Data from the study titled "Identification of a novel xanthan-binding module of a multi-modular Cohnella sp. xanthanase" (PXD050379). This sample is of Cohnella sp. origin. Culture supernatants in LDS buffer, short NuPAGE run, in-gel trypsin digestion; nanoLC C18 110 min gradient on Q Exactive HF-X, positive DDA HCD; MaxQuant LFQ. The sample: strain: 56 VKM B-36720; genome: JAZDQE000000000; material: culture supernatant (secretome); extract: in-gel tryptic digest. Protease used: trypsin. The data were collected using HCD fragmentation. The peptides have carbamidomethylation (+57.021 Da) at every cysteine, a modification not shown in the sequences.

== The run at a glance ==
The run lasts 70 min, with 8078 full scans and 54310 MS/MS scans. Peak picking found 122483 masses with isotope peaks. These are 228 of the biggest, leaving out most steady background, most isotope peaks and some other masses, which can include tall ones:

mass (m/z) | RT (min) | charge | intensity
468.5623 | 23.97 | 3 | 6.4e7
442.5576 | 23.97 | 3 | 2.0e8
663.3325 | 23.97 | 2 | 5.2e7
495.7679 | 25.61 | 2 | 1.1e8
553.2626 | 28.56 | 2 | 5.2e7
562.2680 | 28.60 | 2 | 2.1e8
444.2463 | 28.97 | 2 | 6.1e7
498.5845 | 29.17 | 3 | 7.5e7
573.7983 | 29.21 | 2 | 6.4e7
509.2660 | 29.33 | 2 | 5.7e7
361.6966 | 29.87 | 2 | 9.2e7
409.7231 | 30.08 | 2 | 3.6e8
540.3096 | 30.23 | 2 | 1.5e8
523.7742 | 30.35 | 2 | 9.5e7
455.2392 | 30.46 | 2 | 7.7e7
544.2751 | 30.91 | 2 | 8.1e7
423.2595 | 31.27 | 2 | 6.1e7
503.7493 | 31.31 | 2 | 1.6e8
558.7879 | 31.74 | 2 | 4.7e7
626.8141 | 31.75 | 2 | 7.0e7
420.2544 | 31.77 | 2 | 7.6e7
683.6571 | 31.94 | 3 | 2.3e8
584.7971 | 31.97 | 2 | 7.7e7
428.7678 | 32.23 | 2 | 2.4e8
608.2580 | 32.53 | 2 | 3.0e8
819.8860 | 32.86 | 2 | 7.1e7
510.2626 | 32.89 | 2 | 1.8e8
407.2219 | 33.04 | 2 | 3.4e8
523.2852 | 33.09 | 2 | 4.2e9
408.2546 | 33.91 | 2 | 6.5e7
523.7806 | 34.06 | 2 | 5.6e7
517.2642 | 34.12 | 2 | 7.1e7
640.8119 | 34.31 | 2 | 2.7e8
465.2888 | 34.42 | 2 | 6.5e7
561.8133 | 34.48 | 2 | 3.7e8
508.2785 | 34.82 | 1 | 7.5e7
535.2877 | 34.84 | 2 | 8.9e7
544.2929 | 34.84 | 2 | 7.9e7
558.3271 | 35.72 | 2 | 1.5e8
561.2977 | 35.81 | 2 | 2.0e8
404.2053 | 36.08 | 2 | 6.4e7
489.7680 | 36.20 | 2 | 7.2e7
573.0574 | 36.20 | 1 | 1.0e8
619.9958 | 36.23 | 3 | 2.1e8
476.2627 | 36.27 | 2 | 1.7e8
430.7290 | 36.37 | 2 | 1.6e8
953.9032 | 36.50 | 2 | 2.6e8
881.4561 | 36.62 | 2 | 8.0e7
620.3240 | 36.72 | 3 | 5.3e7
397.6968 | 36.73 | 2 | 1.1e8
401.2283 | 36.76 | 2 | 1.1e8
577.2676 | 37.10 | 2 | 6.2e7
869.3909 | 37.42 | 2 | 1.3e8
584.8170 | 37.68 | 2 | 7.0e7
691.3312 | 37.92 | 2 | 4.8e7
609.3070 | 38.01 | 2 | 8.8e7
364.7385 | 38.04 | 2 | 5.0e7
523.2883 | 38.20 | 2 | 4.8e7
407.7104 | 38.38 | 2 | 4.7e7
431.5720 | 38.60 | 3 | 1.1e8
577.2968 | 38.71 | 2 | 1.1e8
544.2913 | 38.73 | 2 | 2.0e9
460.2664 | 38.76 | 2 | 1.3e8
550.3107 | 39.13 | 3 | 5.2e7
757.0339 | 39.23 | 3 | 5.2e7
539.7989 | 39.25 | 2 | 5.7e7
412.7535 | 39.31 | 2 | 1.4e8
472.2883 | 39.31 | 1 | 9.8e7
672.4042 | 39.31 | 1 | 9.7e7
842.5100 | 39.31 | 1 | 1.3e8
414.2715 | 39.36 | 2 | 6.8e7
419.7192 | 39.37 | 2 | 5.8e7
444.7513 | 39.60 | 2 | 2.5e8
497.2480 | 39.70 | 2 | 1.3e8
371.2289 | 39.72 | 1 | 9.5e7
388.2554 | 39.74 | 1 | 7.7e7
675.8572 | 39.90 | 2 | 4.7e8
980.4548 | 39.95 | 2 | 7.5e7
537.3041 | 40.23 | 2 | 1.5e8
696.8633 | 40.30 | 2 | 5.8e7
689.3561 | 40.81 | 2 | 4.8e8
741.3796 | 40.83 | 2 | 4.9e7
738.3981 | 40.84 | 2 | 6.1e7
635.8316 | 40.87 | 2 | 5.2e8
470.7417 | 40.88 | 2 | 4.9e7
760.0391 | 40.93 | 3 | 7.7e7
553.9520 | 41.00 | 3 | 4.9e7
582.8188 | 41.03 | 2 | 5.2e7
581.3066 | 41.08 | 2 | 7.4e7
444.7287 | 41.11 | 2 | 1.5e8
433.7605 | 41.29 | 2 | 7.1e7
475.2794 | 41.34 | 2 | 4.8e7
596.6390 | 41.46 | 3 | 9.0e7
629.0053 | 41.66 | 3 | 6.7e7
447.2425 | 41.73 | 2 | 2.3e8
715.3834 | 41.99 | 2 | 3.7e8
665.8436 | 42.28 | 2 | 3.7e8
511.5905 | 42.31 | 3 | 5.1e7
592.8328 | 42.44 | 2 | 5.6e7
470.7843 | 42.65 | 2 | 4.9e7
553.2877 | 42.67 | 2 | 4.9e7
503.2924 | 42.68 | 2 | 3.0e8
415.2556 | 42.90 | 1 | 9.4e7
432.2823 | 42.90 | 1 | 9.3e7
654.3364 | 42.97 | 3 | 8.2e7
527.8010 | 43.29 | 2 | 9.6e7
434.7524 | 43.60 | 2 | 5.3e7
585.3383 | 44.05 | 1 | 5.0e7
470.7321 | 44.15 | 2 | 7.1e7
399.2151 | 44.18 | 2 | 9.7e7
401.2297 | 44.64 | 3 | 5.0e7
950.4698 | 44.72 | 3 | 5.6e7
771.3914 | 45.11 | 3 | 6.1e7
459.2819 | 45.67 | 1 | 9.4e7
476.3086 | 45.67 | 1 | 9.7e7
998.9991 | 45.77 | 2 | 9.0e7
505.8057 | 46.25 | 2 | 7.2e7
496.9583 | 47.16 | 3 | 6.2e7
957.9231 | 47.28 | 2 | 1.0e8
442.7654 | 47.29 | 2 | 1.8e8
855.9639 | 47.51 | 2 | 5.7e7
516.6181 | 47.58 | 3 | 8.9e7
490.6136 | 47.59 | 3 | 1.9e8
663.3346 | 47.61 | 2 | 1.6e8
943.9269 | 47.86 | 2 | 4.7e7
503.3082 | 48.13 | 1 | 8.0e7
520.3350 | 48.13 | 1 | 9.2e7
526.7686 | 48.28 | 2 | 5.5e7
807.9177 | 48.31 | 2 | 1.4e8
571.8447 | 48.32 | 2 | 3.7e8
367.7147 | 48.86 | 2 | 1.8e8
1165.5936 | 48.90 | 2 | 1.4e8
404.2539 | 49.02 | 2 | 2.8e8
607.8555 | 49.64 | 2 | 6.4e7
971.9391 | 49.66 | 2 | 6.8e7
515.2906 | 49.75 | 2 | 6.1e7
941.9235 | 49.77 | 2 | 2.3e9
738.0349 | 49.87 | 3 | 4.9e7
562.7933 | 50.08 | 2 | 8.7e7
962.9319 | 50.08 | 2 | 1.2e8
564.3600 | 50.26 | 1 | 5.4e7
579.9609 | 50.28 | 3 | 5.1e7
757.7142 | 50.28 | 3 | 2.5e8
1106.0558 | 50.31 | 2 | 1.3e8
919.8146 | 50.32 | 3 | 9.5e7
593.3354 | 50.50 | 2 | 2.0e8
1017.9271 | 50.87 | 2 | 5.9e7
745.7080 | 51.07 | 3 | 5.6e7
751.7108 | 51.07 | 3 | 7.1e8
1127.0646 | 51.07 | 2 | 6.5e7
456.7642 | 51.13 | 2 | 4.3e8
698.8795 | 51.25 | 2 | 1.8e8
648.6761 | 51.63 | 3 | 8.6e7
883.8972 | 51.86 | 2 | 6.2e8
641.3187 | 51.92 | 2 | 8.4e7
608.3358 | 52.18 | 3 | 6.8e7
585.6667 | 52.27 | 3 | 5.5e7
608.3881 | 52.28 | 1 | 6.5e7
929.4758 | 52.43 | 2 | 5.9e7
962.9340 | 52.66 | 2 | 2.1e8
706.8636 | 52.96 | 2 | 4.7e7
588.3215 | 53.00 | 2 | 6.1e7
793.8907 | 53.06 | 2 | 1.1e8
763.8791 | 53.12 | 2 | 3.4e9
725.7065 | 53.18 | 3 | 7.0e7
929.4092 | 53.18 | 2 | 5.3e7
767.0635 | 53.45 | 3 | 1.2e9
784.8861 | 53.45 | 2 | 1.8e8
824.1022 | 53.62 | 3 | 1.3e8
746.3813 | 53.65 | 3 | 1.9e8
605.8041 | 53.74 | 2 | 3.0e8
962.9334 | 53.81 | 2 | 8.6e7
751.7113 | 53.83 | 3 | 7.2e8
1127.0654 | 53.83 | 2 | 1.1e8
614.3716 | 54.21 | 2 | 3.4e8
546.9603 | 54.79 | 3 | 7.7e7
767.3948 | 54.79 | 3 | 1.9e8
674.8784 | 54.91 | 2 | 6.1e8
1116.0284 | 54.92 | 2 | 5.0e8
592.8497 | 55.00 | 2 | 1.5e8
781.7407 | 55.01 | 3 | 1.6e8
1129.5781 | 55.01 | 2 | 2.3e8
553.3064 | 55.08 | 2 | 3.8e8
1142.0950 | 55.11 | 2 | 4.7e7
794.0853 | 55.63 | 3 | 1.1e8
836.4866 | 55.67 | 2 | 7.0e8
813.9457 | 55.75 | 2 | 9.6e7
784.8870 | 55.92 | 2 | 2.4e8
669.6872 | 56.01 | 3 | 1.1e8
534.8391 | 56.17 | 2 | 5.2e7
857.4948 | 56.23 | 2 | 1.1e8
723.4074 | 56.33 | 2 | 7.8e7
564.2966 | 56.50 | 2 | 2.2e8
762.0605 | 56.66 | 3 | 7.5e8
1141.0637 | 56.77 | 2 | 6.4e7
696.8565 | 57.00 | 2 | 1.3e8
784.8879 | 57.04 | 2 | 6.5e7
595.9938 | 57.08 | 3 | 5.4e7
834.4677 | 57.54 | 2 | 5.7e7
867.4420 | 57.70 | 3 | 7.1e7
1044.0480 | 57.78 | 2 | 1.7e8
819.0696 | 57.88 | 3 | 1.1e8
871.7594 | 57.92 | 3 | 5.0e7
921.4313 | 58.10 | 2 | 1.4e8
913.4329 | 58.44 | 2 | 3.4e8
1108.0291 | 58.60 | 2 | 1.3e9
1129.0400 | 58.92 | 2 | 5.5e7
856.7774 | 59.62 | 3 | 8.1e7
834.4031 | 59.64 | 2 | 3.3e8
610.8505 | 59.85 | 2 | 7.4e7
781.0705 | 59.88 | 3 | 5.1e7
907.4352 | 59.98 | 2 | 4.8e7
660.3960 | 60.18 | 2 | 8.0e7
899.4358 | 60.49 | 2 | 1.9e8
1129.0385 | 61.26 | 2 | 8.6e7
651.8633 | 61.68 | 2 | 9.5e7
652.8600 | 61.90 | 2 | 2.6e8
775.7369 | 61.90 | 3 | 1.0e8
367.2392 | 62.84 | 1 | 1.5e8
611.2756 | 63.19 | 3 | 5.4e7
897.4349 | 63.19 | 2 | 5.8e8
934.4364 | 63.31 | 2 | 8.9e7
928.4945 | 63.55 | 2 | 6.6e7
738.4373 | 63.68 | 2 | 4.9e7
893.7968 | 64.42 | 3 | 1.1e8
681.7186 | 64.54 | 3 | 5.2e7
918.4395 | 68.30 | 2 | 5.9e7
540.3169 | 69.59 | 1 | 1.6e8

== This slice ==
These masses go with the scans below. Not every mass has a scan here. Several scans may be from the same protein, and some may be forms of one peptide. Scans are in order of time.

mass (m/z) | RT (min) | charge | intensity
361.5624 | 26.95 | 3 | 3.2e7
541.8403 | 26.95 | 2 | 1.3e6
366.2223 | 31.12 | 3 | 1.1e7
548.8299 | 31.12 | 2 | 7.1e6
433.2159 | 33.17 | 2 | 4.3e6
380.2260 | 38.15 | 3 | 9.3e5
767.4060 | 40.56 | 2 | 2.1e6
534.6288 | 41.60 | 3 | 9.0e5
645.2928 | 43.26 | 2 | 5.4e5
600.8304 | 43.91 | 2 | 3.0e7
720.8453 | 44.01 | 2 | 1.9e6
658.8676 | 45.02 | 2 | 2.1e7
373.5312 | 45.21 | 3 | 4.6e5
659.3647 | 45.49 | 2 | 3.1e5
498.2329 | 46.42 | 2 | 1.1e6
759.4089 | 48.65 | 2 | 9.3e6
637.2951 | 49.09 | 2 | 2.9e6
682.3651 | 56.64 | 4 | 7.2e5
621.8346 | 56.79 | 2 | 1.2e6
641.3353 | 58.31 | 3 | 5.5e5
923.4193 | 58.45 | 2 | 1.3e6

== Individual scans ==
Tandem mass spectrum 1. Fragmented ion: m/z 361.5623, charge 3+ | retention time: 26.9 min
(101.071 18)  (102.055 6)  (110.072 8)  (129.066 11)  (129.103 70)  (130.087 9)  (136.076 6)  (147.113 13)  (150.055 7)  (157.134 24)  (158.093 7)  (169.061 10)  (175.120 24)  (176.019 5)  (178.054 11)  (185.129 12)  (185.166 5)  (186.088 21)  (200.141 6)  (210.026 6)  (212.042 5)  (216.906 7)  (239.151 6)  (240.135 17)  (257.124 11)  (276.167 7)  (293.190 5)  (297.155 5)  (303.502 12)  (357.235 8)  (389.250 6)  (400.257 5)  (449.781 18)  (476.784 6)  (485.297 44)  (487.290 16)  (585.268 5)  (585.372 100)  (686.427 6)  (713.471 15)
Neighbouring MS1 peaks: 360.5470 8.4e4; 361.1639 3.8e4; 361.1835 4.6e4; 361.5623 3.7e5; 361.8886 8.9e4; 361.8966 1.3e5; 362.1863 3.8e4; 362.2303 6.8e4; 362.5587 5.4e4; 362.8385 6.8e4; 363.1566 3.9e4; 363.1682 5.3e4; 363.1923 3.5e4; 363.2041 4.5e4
Match: IAGQKPVITR
Match confidence: very high
Source protein: Large ribosomal subunit protein uL5 (rplE, A0ABT6T991, Cohnella hashimotonis)
Labelled peaks: 175.12 y1; 276.17 y2; 389.25 y3; 585.37 y5; 293.19 y5^2; 713.47 y6; 357.24 y6^2; 449.78 y8^2; 485.30 y9^2; 185.13 b2; 158.09 y1-17; 476.78 y9-17^2; 157.13 a2; 129.07 internal AG; 186.09 internal GQ; 257.12 internal AGQ; 101.07 immonium Q

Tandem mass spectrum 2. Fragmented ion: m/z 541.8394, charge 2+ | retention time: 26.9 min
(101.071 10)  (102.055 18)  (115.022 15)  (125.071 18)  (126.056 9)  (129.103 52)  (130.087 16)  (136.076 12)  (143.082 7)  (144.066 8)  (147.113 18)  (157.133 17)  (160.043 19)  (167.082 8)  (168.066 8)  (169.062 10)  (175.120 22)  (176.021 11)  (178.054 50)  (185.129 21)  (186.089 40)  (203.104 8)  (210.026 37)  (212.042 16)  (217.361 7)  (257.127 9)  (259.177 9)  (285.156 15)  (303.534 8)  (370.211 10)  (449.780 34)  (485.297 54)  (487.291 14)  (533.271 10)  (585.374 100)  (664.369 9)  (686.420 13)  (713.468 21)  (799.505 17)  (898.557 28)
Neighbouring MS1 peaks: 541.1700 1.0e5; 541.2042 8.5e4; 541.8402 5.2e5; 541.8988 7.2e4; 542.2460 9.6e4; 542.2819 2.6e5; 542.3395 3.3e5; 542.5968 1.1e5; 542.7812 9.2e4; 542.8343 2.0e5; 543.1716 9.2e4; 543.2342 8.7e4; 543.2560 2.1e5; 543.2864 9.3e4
Same neutral mass as scan 1, at another charge and at about the same time. Recurring here: scan 1's b2, y1, y5, y6, y8^2 and y9^2.
Match: IAGQKPVITR
Match confidence: very high
Source protein: Large ribosomal subunit protein uL5 (rplE, A0ABT6T991, Cohnella hashimotonis)
Labelled peaks: 175.12 y1; 585.37 y5; 713.47 y6; 898.56 y8; 449.78 y8^2; 485.30 y9^2; 185.13 b2; 370.21 b4; 157.13 a2; 257.13 internal AGQ; 101.07 immonium Q

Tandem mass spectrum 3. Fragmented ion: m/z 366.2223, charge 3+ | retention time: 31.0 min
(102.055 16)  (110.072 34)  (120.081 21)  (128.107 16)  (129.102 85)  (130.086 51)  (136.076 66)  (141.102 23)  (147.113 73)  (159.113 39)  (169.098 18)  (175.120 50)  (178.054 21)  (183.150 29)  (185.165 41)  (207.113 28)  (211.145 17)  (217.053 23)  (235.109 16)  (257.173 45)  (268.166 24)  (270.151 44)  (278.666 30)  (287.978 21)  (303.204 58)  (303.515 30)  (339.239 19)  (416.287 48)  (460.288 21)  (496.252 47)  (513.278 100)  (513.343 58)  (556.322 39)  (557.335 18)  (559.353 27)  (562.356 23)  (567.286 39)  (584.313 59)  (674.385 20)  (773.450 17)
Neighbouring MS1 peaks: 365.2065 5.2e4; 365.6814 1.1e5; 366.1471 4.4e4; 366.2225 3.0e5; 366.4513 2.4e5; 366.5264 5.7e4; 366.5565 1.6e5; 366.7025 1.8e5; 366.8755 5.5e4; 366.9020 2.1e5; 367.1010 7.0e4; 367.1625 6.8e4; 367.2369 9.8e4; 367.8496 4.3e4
Match: LRENAPIGVK
Match confidence: very high
Source protein: Large ribosomal subunit protein uL5 (rplE, A0ABT6T991, Cohnella hashimotonis)
Labelled peaks: 147.11 y1; 303.20 y3; 416.29 y4; 513.34 y5; 257.17 y5^2; 513.28 b4; 584.31 b5; 129.10 y1-18; 130.09 y1-17; 496.25 b4-17; 567.29 b5-17; 556.32 a5; 268.17 internal PIG; 102.06 immonium E

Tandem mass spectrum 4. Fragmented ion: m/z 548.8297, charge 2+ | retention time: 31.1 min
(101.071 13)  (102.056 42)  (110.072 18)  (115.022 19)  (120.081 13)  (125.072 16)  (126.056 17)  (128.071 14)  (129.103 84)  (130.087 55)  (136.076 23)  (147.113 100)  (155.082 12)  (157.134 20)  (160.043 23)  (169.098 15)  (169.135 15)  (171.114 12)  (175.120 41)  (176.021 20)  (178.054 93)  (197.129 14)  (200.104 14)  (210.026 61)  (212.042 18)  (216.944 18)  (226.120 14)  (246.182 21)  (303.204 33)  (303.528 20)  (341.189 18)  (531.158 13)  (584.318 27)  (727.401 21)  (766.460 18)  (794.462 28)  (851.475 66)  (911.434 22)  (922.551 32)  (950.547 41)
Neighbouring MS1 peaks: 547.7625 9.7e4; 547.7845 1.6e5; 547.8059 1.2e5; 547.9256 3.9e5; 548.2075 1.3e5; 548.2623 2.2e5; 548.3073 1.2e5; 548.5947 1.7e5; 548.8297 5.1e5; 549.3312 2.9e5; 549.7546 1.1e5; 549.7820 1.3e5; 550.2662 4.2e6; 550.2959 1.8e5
Same neutral mass as scan 3, at another charge and at about the same time. Recurring here: scan 3's b5, y1 and y3.
Match: LRENAPIGVK
Match confidence: very high
Source protein: Large ribosomal subunit protein uL5 (rplE, A0ABT6T991, Cohnella hashimotonis)
Labelled peaks: 147.11 y1; 246.18 y2; 303.20 y3; 584.32 b5; 341.19 b6^2; 794.46 b7; 851.48 b8; 950.55 b9; 129.10 y1-18; 130.09 y1-17; 766.46 a7; 922.55 a9; 102.06 immonium E

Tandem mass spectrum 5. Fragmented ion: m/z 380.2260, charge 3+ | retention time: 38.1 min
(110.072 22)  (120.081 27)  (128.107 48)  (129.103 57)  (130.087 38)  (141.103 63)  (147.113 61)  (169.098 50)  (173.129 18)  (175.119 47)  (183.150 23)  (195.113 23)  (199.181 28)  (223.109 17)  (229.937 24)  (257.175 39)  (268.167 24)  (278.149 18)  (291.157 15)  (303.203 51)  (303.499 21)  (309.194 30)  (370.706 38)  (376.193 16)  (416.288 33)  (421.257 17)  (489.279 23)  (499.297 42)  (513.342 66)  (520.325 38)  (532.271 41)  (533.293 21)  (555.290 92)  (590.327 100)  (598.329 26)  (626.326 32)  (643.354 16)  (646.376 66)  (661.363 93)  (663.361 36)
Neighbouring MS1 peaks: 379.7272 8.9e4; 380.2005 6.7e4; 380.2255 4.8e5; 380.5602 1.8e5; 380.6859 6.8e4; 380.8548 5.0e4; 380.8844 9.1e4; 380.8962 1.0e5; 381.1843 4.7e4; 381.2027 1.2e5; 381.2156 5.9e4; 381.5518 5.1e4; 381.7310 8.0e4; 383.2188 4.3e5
Against scan 3, this peptide measures about 42.01 Da heavier. Shared peaks include that scan's y1, y3, y4, y5 and y5^2. Shifted by that mass: scan 3's b4 to 555.29, b5 to 626.33.
Match: (ac)-LRENAPIGVK
Match confidence: moderate
Source protein: Large ribosomal subunit protein uL5 (rplE, A0ABT6T991, Cohnella hashimotonis), if the peptide is right
Labelled peaks: 147.11 y1; 303.20 y3; 416.29 y4; 513.34 y5; 257.18 y5^2; 555.29 b4; 278.15 b4^2; 626.33 b5; 129.10 y1-18; 130.09 y1-17; 128.11 a1; 598.33 a5; 268.17 internal PIG

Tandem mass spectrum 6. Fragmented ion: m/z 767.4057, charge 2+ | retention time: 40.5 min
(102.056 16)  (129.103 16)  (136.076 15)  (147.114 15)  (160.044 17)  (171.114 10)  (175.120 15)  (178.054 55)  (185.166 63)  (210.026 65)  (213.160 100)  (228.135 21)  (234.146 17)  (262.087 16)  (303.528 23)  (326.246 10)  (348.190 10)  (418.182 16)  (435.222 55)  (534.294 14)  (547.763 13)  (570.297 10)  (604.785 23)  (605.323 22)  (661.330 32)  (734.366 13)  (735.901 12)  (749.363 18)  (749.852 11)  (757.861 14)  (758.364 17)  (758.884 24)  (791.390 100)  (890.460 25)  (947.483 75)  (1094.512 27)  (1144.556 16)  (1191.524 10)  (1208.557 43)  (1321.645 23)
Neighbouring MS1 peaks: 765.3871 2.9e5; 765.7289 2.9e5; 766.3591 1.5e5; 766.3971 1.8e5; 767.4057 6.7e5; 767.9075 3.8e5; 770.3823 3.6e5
Match: IVINM(ox)GVGEAVSNSK
Match confidence: very high
Source protein: Large ribosomal subunit protein uL5 (rplE, A0ABT6T991, Cohnella hashimotonis)
Labelled peaks: 147.11 y1; 234.15 y2; 348.19 y3; 435.22 y4; 534.29 y5; 605.32 y6; 734.37 y7; 791.39 y8; 890.46 y9; 947.48 y10; 1094.51 y11; 547.76 y11^2; 1208.56 y12; 604.79 y12^2; 1321.65 y13; 661.33 y13^2; 213.16 b2; 326.25 b3; 129.10 y1-18; 1144.56 y12-64; 1191.52 y12-17; 570.30 b5-17; 185.17 a2; 758.88 parent-17^2; 171.11 internal AV; 228.14 internal IN; 262.09 internal NM(ox); 102.06 immonium E

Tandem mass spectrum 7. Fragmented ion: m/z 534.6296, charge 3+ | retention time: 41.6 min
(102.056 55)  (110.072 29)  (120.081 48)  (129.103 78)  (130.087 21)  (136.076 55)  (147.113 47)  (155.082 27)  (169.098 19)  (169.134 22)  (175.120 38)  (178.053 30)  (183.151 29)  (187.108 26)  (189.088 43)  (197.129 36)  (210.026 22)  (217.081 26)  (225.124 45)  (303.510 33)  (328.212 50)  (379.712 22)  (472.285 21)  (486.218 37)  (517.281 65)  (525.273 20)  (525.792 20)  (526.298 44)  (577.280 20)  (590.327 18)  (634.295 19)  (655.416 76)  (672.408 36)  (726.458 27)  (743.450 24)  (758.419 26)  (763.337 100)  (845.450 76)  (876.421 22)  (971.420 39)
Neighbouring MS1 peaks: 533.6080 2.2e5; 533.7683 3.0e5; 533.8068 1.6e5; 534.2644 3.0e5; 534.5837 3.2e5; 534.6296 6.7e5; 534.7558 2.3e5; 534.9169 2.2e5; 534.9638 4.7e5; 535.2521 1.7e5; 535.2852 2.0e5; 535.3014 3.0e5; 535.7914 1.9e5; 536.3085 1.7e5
Match: ERYNAEIAPALVQK
Match confidence: high
Source protein: Large ribosomal subunit protein uL5 (rplE, A0ABT6T991, Cohnella hashimotonis)
Labelled peaks: 147.11 y1; 655.42 y6; 328.21 y6^2; 726.46 y7; 634.30 b5; 763.34 b6; 876.42 b7; 129.10 y1-18; 130.09 y1-17; 102.06 a1; 136.08 immonium Y

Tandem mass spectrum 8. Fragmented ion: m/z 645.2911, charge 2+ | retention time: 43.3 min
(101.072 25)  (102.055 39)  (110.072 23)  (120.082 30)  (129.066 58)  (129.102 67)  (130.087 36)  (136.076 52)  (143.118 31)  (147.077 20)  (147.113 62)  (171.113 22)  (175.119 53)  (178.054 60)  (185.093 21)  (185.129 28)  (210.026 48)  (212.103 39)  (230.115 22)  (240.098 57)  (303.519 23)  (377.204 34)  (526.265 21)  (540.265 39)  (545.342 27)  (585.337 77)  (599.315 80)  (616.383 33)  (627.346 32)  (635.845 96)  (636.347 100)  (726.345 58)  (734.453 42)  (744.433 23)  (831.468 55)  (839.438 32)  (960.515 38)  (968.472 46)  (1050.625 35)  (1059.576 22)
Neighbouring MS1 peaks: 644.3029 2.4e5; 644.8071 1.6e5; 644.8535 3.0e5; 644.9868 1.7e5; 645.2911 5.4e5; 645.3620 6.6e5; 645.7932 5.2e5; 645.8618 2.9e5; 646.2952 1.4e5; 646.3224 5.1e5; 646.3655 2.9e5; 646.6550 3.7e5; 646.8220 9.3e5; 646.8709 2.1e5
Match: SSM(ox)ELWYTEK
Match confidence: very high
Source protein: Polyamine aminopropyltransferase (speE, A0A3D9HTS3, Cohnella phaseoli)
Labelled peaks: 147.11 y1; 377.20 y3; 540.27 y4; 726.35 y5; 839.44 y6; 968.47 y7; 129.10 y1-18; 130.09 y1-17; 147.08 a2; 102.06 immonium E; 136.08 immonium Y

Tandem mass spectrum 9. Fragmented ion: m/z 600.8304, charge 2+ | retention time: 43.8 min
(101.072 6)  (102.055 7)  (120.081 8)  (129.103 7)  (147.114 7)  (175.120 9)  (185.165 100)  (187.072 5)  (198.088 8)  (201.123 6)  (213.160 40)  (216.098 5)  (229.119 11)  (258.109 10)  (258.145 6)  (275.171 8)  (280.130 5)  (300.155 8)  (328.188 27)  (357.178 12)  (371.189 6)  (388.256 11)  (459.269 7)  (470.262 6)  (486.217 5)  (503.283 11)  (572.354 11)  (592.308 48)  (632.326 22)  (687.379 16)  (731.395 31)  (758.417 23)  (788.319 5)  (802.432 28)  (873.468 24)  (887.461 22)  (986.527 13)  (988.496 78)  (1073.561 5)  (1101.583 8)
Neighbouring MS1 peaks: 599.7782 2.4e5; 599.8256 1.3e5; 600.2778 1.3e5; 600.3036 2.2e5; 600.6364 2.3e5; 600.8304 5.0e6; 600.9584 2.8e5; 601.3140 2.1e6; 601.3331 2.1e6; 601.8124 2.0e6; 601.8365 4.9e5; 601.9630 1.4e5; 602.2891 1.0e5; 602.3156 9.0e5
Match: VLDAAVEDLQK
Match confidence: very high
Source protein: Large ribosomal subunit protein uL5 (rplE, A0ABT6T991, Cohnella hashimotonis)
Labelled peaks: 147.11 y1; 275.17 y2; 388.26 y3; 503.28 y4; 632.33 y5; 731.40 y6; 802.43 y7; 873.47 y8; 988.50 y9; 1101.58 y10; 213.16 b2; 328.19 b3; 470.26 b5; 129.10 y1-18; 258.15 y2-17; 185.17 a2; 187.07 internal DA; 201.12 internal LD-28; 229.12 internal LD; 258.11 internal DAA; 300.16 internal LDA; 357.18 internal DLQ; 486.22 internal EDLQ; 101.07 immonium Q; 102.06 immonium E

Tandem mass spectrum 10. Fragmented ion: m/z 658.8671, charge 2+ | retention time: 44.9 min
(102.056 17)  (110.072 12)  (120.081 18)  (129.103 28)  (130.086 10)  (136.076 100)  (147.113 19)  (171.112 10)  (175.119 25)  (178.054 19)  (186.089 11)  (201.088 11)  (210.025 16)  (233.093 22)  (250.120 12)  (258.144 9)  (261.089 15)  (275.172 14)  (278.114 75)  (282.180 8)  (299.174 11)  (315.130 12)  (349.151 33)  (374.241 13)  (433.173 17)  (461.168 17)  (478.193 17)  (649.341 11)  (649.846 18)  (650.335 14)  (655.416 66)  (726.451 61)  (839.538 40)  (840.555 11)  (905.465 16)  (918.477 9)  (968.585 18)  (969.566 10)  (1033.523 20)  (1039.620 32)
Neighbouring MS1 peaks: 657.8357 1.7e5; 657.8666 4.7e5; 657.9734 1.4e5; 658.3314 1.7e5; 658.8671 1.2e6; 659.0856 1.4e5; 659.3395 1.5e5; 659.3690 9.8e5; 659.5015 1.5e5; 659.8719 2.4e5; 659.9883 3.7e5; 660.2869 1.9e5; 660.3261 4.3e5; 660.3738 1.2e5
Compared with scan 7, the neutral mass is about 285.15 Da lighter. The peaks in common include scan 7's y1, y6 and y7. Shifted by that mass: that scan's b5 to 349.15 (b3 here), b6 to 478.19 (b4 here).
Match: YNAEIAPALVQK
Match confidence: very high
Source protein: Large ribosomal subunit protein uL5 (rplE, A0ABT6T991, Cohnella hashimotonis)
Labelled peaks: 147.11 y1; 275.17 y2; 374.24 y3; 655.42 y6; 726.45 y7; 839.54 y8; 968.59 y9; 1039.62 y10; 278.11 b2; 349.15 b3; 478.19 b4; 129.10 y1-18; 130.09 y1-17; 258.14 y2-17; 261.09 b2-17; 461.17 b4-17; 250.12 a2; 186.09 internal NA; 201.09 internal AE; 282.18 internal IAP; 315.13 internal NAE; 102.06 immonium E; 136.08 immonium Y

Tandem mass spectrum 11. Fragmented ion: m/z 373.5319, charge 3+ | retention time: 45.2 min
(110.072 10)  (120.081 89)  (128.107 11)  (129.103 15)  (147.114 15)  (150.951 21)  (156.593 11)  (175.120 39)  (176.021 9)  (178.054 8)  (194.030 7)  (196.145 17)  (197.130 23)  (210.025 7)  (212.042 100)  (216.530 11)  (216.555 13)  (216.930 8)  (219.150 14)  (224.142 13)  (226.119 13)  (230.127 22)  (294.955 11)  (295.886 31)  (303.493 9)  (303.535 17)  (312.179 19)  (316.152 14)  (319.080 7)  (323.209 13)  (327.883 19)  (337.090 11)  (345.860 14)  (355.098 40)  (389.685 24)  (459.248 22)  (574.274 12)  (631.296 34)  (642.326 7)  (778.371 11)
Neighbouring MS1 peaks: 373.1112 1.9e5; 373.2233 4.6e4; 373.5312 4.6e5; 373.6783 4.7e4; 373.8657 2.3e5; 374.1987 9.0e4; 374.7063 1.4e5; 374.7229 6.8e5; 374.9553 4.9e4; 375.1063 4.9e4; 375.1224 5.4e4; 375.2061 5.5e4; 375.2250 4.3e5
Match: QLVFGDFHR
Match confidence: very high
Source protein: DUF6081 family protein (KB449_16660, A0ABT6TIQ6, Cohnella hashimotonis)
Labelled peaks: 175.12 y1; 312.18 y2; 156.59 y2^2; 459.25 y3; 230.13 y3^2; 574.27 y4; 631.30 y5; 316.15 y5^2; 778.37 y6; 389.69 y6^2; 224.14 b2-18; 323.21 b3-18; 642.33 b6-18; 110.07 immonium H; 120.08 immonium F

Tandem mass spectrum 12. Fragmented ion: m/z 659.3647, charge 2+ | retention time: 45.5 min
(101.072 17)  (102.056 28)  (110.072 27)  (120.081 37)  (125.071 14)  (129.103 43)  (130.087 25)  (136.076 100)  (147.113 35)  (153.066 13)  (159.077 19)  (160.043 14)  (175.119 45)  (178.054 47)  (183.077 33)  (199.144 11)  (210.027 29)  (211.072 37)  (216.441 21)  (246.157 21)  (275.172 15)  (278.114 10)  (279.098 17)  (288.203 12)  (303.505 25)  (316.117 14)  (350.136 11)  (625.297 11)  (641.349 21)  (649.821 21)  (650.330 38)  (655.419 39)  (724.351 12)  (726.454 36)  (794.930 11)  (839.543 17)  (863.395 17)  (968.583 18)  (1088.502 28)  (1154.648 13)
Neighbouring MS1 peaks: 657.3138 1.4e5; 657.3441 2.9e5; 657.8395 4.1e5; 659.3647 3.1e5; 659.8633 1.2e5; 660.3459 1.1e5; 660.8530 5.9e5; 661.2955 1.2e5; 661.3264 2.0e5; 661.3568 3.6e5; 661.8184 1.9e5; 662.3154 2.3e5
Relative to scan 10, this peptide measures about 1.00 Da heavier. Recurring here: scan 10's y1, y2, y6, y7, y8 and y9.
Match: YN(deam)AEIAPALVQK
Match confidence: high
Source protein: Large ribosomal subunit protein uL5 (rplE, A0ABT6T991, Cohnella hashimotonis)
Labelled peaks: 147.11 y1; 275.17 y2; 655.42 y6; 726.45 y7; 839.54 y8; 968.58 y9; 1154.65 y11; 279.10 b2; 350.14 b3; 129.10 y1-18; 130.09 y1-17; 316.12 internal N(deam)AE; 101.07 immonium Q; 102.06 immonium E; 136.08 immonium Y

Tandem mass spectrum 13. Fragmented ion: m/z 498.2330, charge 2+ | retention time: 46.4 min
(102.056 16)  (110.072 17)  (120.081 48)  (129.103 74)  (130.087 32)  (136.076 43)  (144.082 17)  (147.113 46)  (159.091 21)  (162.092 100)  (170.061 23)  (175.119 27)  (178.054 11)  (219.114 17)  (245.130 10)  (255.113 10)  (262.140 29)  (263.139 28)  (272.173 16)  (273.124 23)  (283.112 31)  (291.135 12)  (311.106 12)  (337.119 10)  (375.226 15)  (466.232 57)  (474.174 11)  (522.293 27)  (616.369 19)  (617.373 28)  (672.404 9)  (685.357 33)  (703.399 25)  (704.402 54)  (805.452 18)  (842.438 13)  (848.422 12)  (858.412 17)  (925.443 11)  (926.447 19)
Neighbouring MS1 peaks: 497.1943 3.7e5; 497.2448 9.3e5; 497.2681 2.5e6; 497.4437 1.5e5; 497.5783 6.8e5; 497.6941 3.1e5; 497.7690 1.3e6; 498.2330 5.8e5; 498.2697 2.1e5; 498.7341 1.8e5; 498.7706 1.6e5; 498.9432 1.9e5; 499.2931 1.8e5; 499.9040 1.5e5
Match: M(ox)YYFLDK
Match confidence: very high
Source protein: Large ribosomal subunit protein uL5 (rplE, A0ABT6T991, Cohnella hashimotonis)
Labelled peaks: 147.11 y1; 262.14 y2; 375.23 y3; 522.29 y4; 685.36 y5; 848.42 y6; 311.11 b2; 474.17 b3; 129.10 y1-18; 130.09 y1-17; 283.11 a2; 466.23 parent-64^2; 120.08 immonium F; 136.08 immonium Y

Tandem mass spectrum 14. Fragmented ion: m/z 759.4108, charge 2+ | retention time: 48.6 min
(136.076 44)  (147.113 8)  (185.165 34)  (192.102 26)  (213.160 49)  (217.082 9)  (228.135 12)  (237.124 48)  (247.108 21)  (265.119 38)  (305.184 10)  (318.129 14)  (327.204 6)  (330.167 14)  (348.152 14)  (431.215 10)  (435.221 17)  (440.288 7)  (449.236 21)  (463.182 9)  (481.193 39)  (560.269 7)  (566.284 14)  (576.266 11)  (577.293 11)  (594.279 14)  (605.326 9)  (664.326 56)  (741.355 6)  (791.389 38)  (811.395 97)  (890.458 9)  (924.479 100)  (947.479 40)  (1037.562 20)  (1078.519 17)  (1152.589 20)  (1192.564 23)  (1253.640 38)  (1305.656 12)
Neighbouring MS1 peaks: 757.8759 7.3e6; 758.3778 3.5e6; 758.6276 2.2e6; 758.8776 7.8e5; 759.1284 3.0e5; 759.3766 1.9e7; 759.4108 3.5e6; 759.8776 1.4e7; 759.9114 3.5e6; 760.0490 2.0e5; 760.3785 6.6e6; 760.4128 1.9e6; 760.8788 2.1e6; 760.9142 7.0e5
Relative to scan 6, this peptide measures about 15.99 Da lighter. Shared peaks include scan 6's b2, y1, y4, y6, y8, y9 and y10. Shifted by that mass: scan 6's y11 to 1078.52, y12 to 1192.56, y13 to 1305.66.
Match: IVINMGVGEAVSNSK
Match confidence: very high
Source protein: Large ribosomal subunit protein uL5 (rplE, A0ABT6T991, Cohnella hashimotonis)
Labelled peaks: 147.11 y1; 435.22 y4; 605.33 y6; 791.39 y8; 890.46 y9; 947.48 y10; 1078.52 y11; 1192.56 y12; 1305.66 y13; 213.16 b2; 440.29 b4; 185.17 a2; 327.20 internal VIN
Further peaks fit a co-eluting peptide: YTTDILFSQGSSAK/2 at m/z 759.38, with 265.12 b2; 305.18 y3; 449.24 y5; 481.19 b4; 577.29 y6; 594.28 b5; 664.33 y7; 811.40 y8; 924.48 y9; 1037.56 y10; 1152.59 y11; 1253.64 y12

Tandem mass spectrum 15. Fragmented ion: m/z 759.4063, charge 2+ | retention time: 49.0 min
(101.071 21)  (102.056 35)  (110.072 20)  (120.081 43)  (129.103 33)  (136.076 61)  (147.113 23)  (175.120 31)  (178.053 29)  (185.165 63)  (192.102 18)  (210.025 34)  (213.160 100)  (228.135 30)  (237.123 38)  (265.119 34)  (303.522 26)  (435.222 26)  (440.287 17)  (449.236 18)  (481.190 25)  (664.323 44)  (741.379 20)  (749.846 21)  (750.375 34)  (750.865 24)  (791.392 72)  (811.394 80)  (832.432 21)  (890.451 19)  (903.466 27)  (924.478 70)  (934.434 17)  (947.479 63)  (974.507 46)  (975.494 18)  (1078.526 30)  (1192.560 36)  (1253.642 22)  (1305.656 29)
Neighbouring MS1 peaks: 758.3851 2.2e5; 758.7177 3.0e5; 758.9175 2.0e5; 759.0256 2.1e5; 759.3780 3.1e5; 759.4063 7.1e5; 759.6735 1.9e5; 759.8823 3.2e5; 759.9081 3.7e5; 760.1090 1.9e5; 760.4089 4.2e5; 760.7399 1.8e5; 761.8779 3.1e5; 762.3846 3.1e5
The same precursor as scan 14 and at about the same time. Shared peaks include scan 14's y1, y4, y8, y9, y10, y11, y12 and y13.
Match: IVINMGVGEAVSNSK
Match confidence: very high
Source protein: Large ribosomal subunit protein uL5 (rplE, A0ABT6T991, Cohnella hashimotonis)
Labelled peaks: 147.11 y1; 435.22 y4; 791.39 y8; 890.45 y9; 947.48 y10; 1078.53 y11; 1192.56 y12; 1305.66 y13; 213.16 b2; 440.29 b4; 129.10 y1-18; 185.17 a2; 102.06 immonium E
Further peaks fit a co-eluting peptide: YTTDILFSQGSSAK/2 at m/z 759.38, with 265.12 b2; 449.24 y5; 481.19 b4; 664.32 y7; 811.39 y8; 924.48 y9; 1253.64 y12

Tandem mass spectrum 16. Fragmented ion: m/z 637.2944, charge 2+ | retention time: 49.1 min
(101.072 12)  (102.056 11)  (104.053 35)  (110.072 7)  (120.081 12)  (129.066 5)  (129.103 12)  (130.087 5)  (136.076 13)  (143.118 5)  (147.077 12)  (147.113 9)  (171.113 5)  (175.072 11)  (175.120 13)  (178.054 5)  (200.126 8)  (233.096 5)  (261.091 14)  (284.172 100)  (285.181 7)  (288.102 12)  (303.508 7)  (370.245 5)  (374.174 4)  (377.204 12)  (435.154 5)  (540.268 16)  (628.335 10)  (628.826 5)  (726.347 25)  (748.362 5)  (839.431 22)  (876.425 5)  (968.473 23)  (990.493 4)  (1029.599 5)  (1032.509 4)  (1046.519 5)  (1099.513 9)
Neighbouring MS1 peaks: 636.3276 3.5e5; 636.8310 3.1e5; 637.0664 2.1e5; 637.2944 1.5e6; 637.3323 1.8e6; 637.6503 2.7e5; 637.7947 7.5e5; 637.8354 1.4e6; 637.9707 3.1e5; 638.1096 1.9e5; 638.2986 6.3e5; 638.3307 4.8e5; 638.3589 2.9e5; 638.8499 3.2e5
Relative to scan 8, the neutral mass is about 15.99 Da lighter. The peaks in common include scan 8's y1, y3, y4, y5, y6 and y7.
Match: SSMELWYTEK
Match confidence: very high
Source protein: Polyamine aminopropyltransferase (speE, A0A3D9HTS3, Cohnella phaseoli)
Labelled peaks: 147.11 y1; 377.20 y3; 540.27 y4; 726.35 y5; 839.43 y6; 968.47 y7; 1099.51 y8; 175.07 b2; 435.15 b4; 129.10 y1-18; 130.09 y1-17; 288.10 b3-18; 147.08 a2; 233.10 internal ME-28; 261.09 internal ME; 374.17 internal MEL; 102.06 immonium E; 104.05 immonium M; 136.08 immonium Y

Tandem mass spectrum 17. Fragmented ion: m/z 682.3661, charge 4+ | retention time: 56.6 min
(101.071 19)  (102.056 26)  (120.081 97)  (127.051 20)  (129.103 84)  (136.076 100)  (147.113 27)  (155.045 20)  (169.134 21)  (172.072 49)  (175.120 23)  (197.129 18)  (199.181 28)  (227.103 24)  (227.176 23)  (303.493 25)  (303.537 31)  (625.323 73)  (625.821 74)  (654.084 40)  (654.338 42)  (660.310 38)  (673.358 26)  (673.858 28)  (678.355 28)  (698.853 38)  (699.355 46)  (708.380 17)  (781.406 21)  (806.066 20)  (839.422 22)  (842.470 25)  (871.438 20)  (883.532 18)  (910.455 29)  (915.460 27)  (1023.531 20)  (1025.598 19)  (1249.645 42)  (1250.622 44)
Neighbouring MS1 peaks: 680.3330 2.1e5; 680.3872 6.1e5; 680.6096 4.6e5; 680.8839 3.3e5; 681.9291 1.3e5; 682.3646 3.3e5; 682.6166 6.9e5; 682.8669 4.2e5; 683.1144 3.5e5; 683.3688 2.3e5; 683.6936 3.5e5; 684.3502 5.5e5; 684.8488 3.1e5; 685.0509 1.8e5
Match: GNYTLGLKEQLIFPEIEYDKIDK
Match confidence: high
Source protein: Large ribosomal subunit protein uL5 (rplE, A0ABT6T991, Cohnella hashimotonis)
Labelled peaks: 147.11 y1; 781.41 y6; 910.46 y7; 1023.53 y8; 1249.65 y10; 625.32 y10^2; 698.85 y11^2; 172.07 b2; 129.10 y1-18; 155.05 b2-17; 101.07 immonium Q; 102.06 immonium E; 120.08 immonium F; 136.08 immonium Y; 625.82 y10^2 M+1; 699.36 y11^2 M+1

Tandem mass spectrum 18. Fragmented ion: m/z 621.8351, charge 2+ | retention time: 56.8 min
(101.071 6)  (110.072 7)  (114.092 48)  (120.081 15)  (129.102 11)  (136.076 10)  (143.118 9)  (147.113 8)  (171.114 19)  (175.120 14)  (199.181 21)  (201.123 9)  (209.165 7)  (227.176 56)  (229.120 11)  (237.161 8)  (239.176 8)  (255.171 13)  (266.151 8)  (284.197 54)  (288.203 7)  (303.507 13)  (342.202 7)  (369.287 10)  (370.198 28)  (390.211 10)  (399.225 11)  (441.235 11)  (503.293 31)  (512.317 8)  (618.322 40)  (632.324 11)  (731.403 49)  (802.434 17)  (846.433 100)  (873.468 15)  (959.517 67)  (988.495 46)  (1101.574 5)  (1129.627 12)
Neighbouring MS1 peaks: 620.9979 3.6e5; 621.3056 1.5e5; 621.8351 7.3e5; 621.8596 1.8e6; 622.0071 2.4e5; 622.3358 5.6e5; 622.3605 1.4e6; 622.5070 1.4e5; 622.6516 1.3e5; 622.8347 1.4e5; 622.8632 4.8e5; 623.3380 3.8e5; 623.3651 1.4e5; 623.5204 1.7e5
Compared with scan 9, the neutral mass is about 42.01 Da heavier. Recurring here: that scan's y1, y5, y6, y7, y8, y9 and y10. Moved by the same mass: that scan's b2 to 255.17, b3 to 370.20.
Match: (ac)-VLDAAVEDLQK
Match confidence: moderate
Source protein: Large ribosomal subunit protein uL5 (rplE, A0ABT6T991, Cohnella hashimotonis), if the peptide is right
Labelled peaks: 147.11 y1; 632.32 y5; 731.40 y6; 802.43 y7; 873.47 y8; 988.50 y9; 1101.57 y10; 255.17 b2; 370.20 b3; 441.24 b4; 129.10 y1-18; 237.16 b2-18; 114.09 a1; 227.18 a2; 342.20 a3; 101.07 immonium Q

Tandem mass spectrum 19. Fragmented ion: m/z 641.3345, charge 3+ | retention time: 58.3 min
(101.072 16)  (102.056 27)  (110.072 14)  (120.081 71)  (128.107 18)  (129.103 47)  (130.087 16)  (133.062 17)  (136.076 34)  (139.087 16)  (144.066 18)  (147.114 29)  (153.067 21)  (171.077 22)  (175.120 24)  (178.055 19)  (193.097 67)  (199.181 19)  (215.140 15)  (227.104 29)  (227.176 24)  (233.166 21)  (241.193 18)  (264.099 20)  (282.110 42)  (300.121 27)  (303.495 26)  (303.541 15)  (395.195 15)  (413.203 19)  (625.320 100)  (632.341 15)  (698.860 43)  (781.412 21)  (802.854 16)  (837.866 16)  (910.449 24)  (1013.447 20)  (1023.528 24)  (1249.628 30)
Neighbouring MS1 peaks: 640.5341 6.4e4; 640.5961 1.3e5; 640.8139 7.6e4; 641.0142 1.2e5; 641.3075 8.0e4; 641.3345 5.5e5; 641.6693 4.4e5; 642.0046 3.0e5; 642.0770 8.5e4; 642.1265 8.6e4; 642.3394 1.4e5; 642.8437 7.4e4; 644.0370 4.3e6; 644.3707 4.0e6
Against scan 17, this peptide measures about 804.45 Da lighter. The peaks in common include that scan's y1, y6, y7, y8, y10, y10^2 and y11^2.
Match: (ac)-EQLIFPEIEYDKIDK
Match confidence: moderate
Source protein: Large ribosomal subunit protein uL5 (rplE, A0ABT6T991, Cohnella hashimotonis), if the peptide is right
Labelled peaks: 147.11 y1; 781.41 y6; 910.45 y7; 1023.53 y8; 1249.63 y10; 625.32 y10^2; 698.86 y11^2; 300.12 b2; 413.20 b3; 129.10 y1-18; 130.09 y1-17; 282.11 b2-18; 395.20 b3-18; 144.07 a1; 199.18 internal LI-28; 227.10 internal PE; 227.18 internal LI; 101.07 immonium Q; 102.06 immonium E; 120.08 immonium F; 136.08 immonium Y

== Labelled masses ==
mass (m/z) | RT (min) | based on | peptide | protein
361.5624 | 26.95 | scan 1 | IAGQKPVITR | rplE
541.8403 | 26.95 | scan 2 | IAGQKPVITR | rplE
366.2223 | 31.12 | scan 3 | LRENAPIGVK | rplE
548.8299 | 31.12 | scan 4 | LRENAPIGVK | rplE
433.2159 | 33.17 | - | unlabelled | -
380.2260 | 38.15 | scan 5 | (ac)-LRENAPIGVK (uncertain) | rplE, if the peptide is right
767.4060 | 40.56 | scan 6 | IVINM(ox)GVGEAVSNSK | rplE
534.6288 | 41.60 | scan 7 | ERYNAEIAPALVQK | rplE
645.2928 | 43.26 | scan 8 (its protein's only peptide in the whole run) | SSM(ox)ELWYTEK | speE (rests on one peptide)
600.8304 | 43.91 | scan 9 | VLDAAVEDLQK | rplE
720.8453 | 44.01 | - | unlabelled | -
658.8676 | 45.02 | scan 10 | YNAEIAPALVQK | rplE
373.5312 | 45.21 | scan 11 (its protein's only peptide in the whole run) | QLVFGDFHR | DUF6081 family protein (A0ABT6TIQ6) (rests on one peptide)
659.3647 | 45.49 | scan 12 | YN(deam)AEIAPALVQK | rplE
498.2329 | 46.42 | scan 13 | M(ox)YYFLDK | rplE
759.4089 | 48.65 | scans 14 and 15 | IVINMGVGEAVSNSK | rplE
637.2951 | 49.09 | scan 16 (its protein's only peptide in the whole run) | SSMELWYTEK | speE (rests on one peptide)
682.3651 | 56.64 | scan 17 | GNYTLGLKEQLIFPEIEYDKIDK | rplE
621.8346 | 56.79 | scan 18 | (ac)-VLDAAVEDLQK (uncertain) | rplE, if the peptide is right
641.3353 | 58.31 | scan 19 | (ac)-EQLIFPEIEYDKIDK (uncertain) | rplE, if the peptide is right
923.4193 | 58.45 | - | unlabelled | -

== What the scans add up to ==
- Scans 1, 2, 3, 4, 6, 7, 9, 10, 12, 13, 14, 15 and 17: 8 peptides of Large ribosomal subunit protein uL5 (rplE, A0ABT6T991, Cohnella hashimotonis). These scans cover residues 7-20, 35-70, 80-89, 97-103 and 127-149 of its 180 residues. Scans 5, 18 and 19 may belong here too.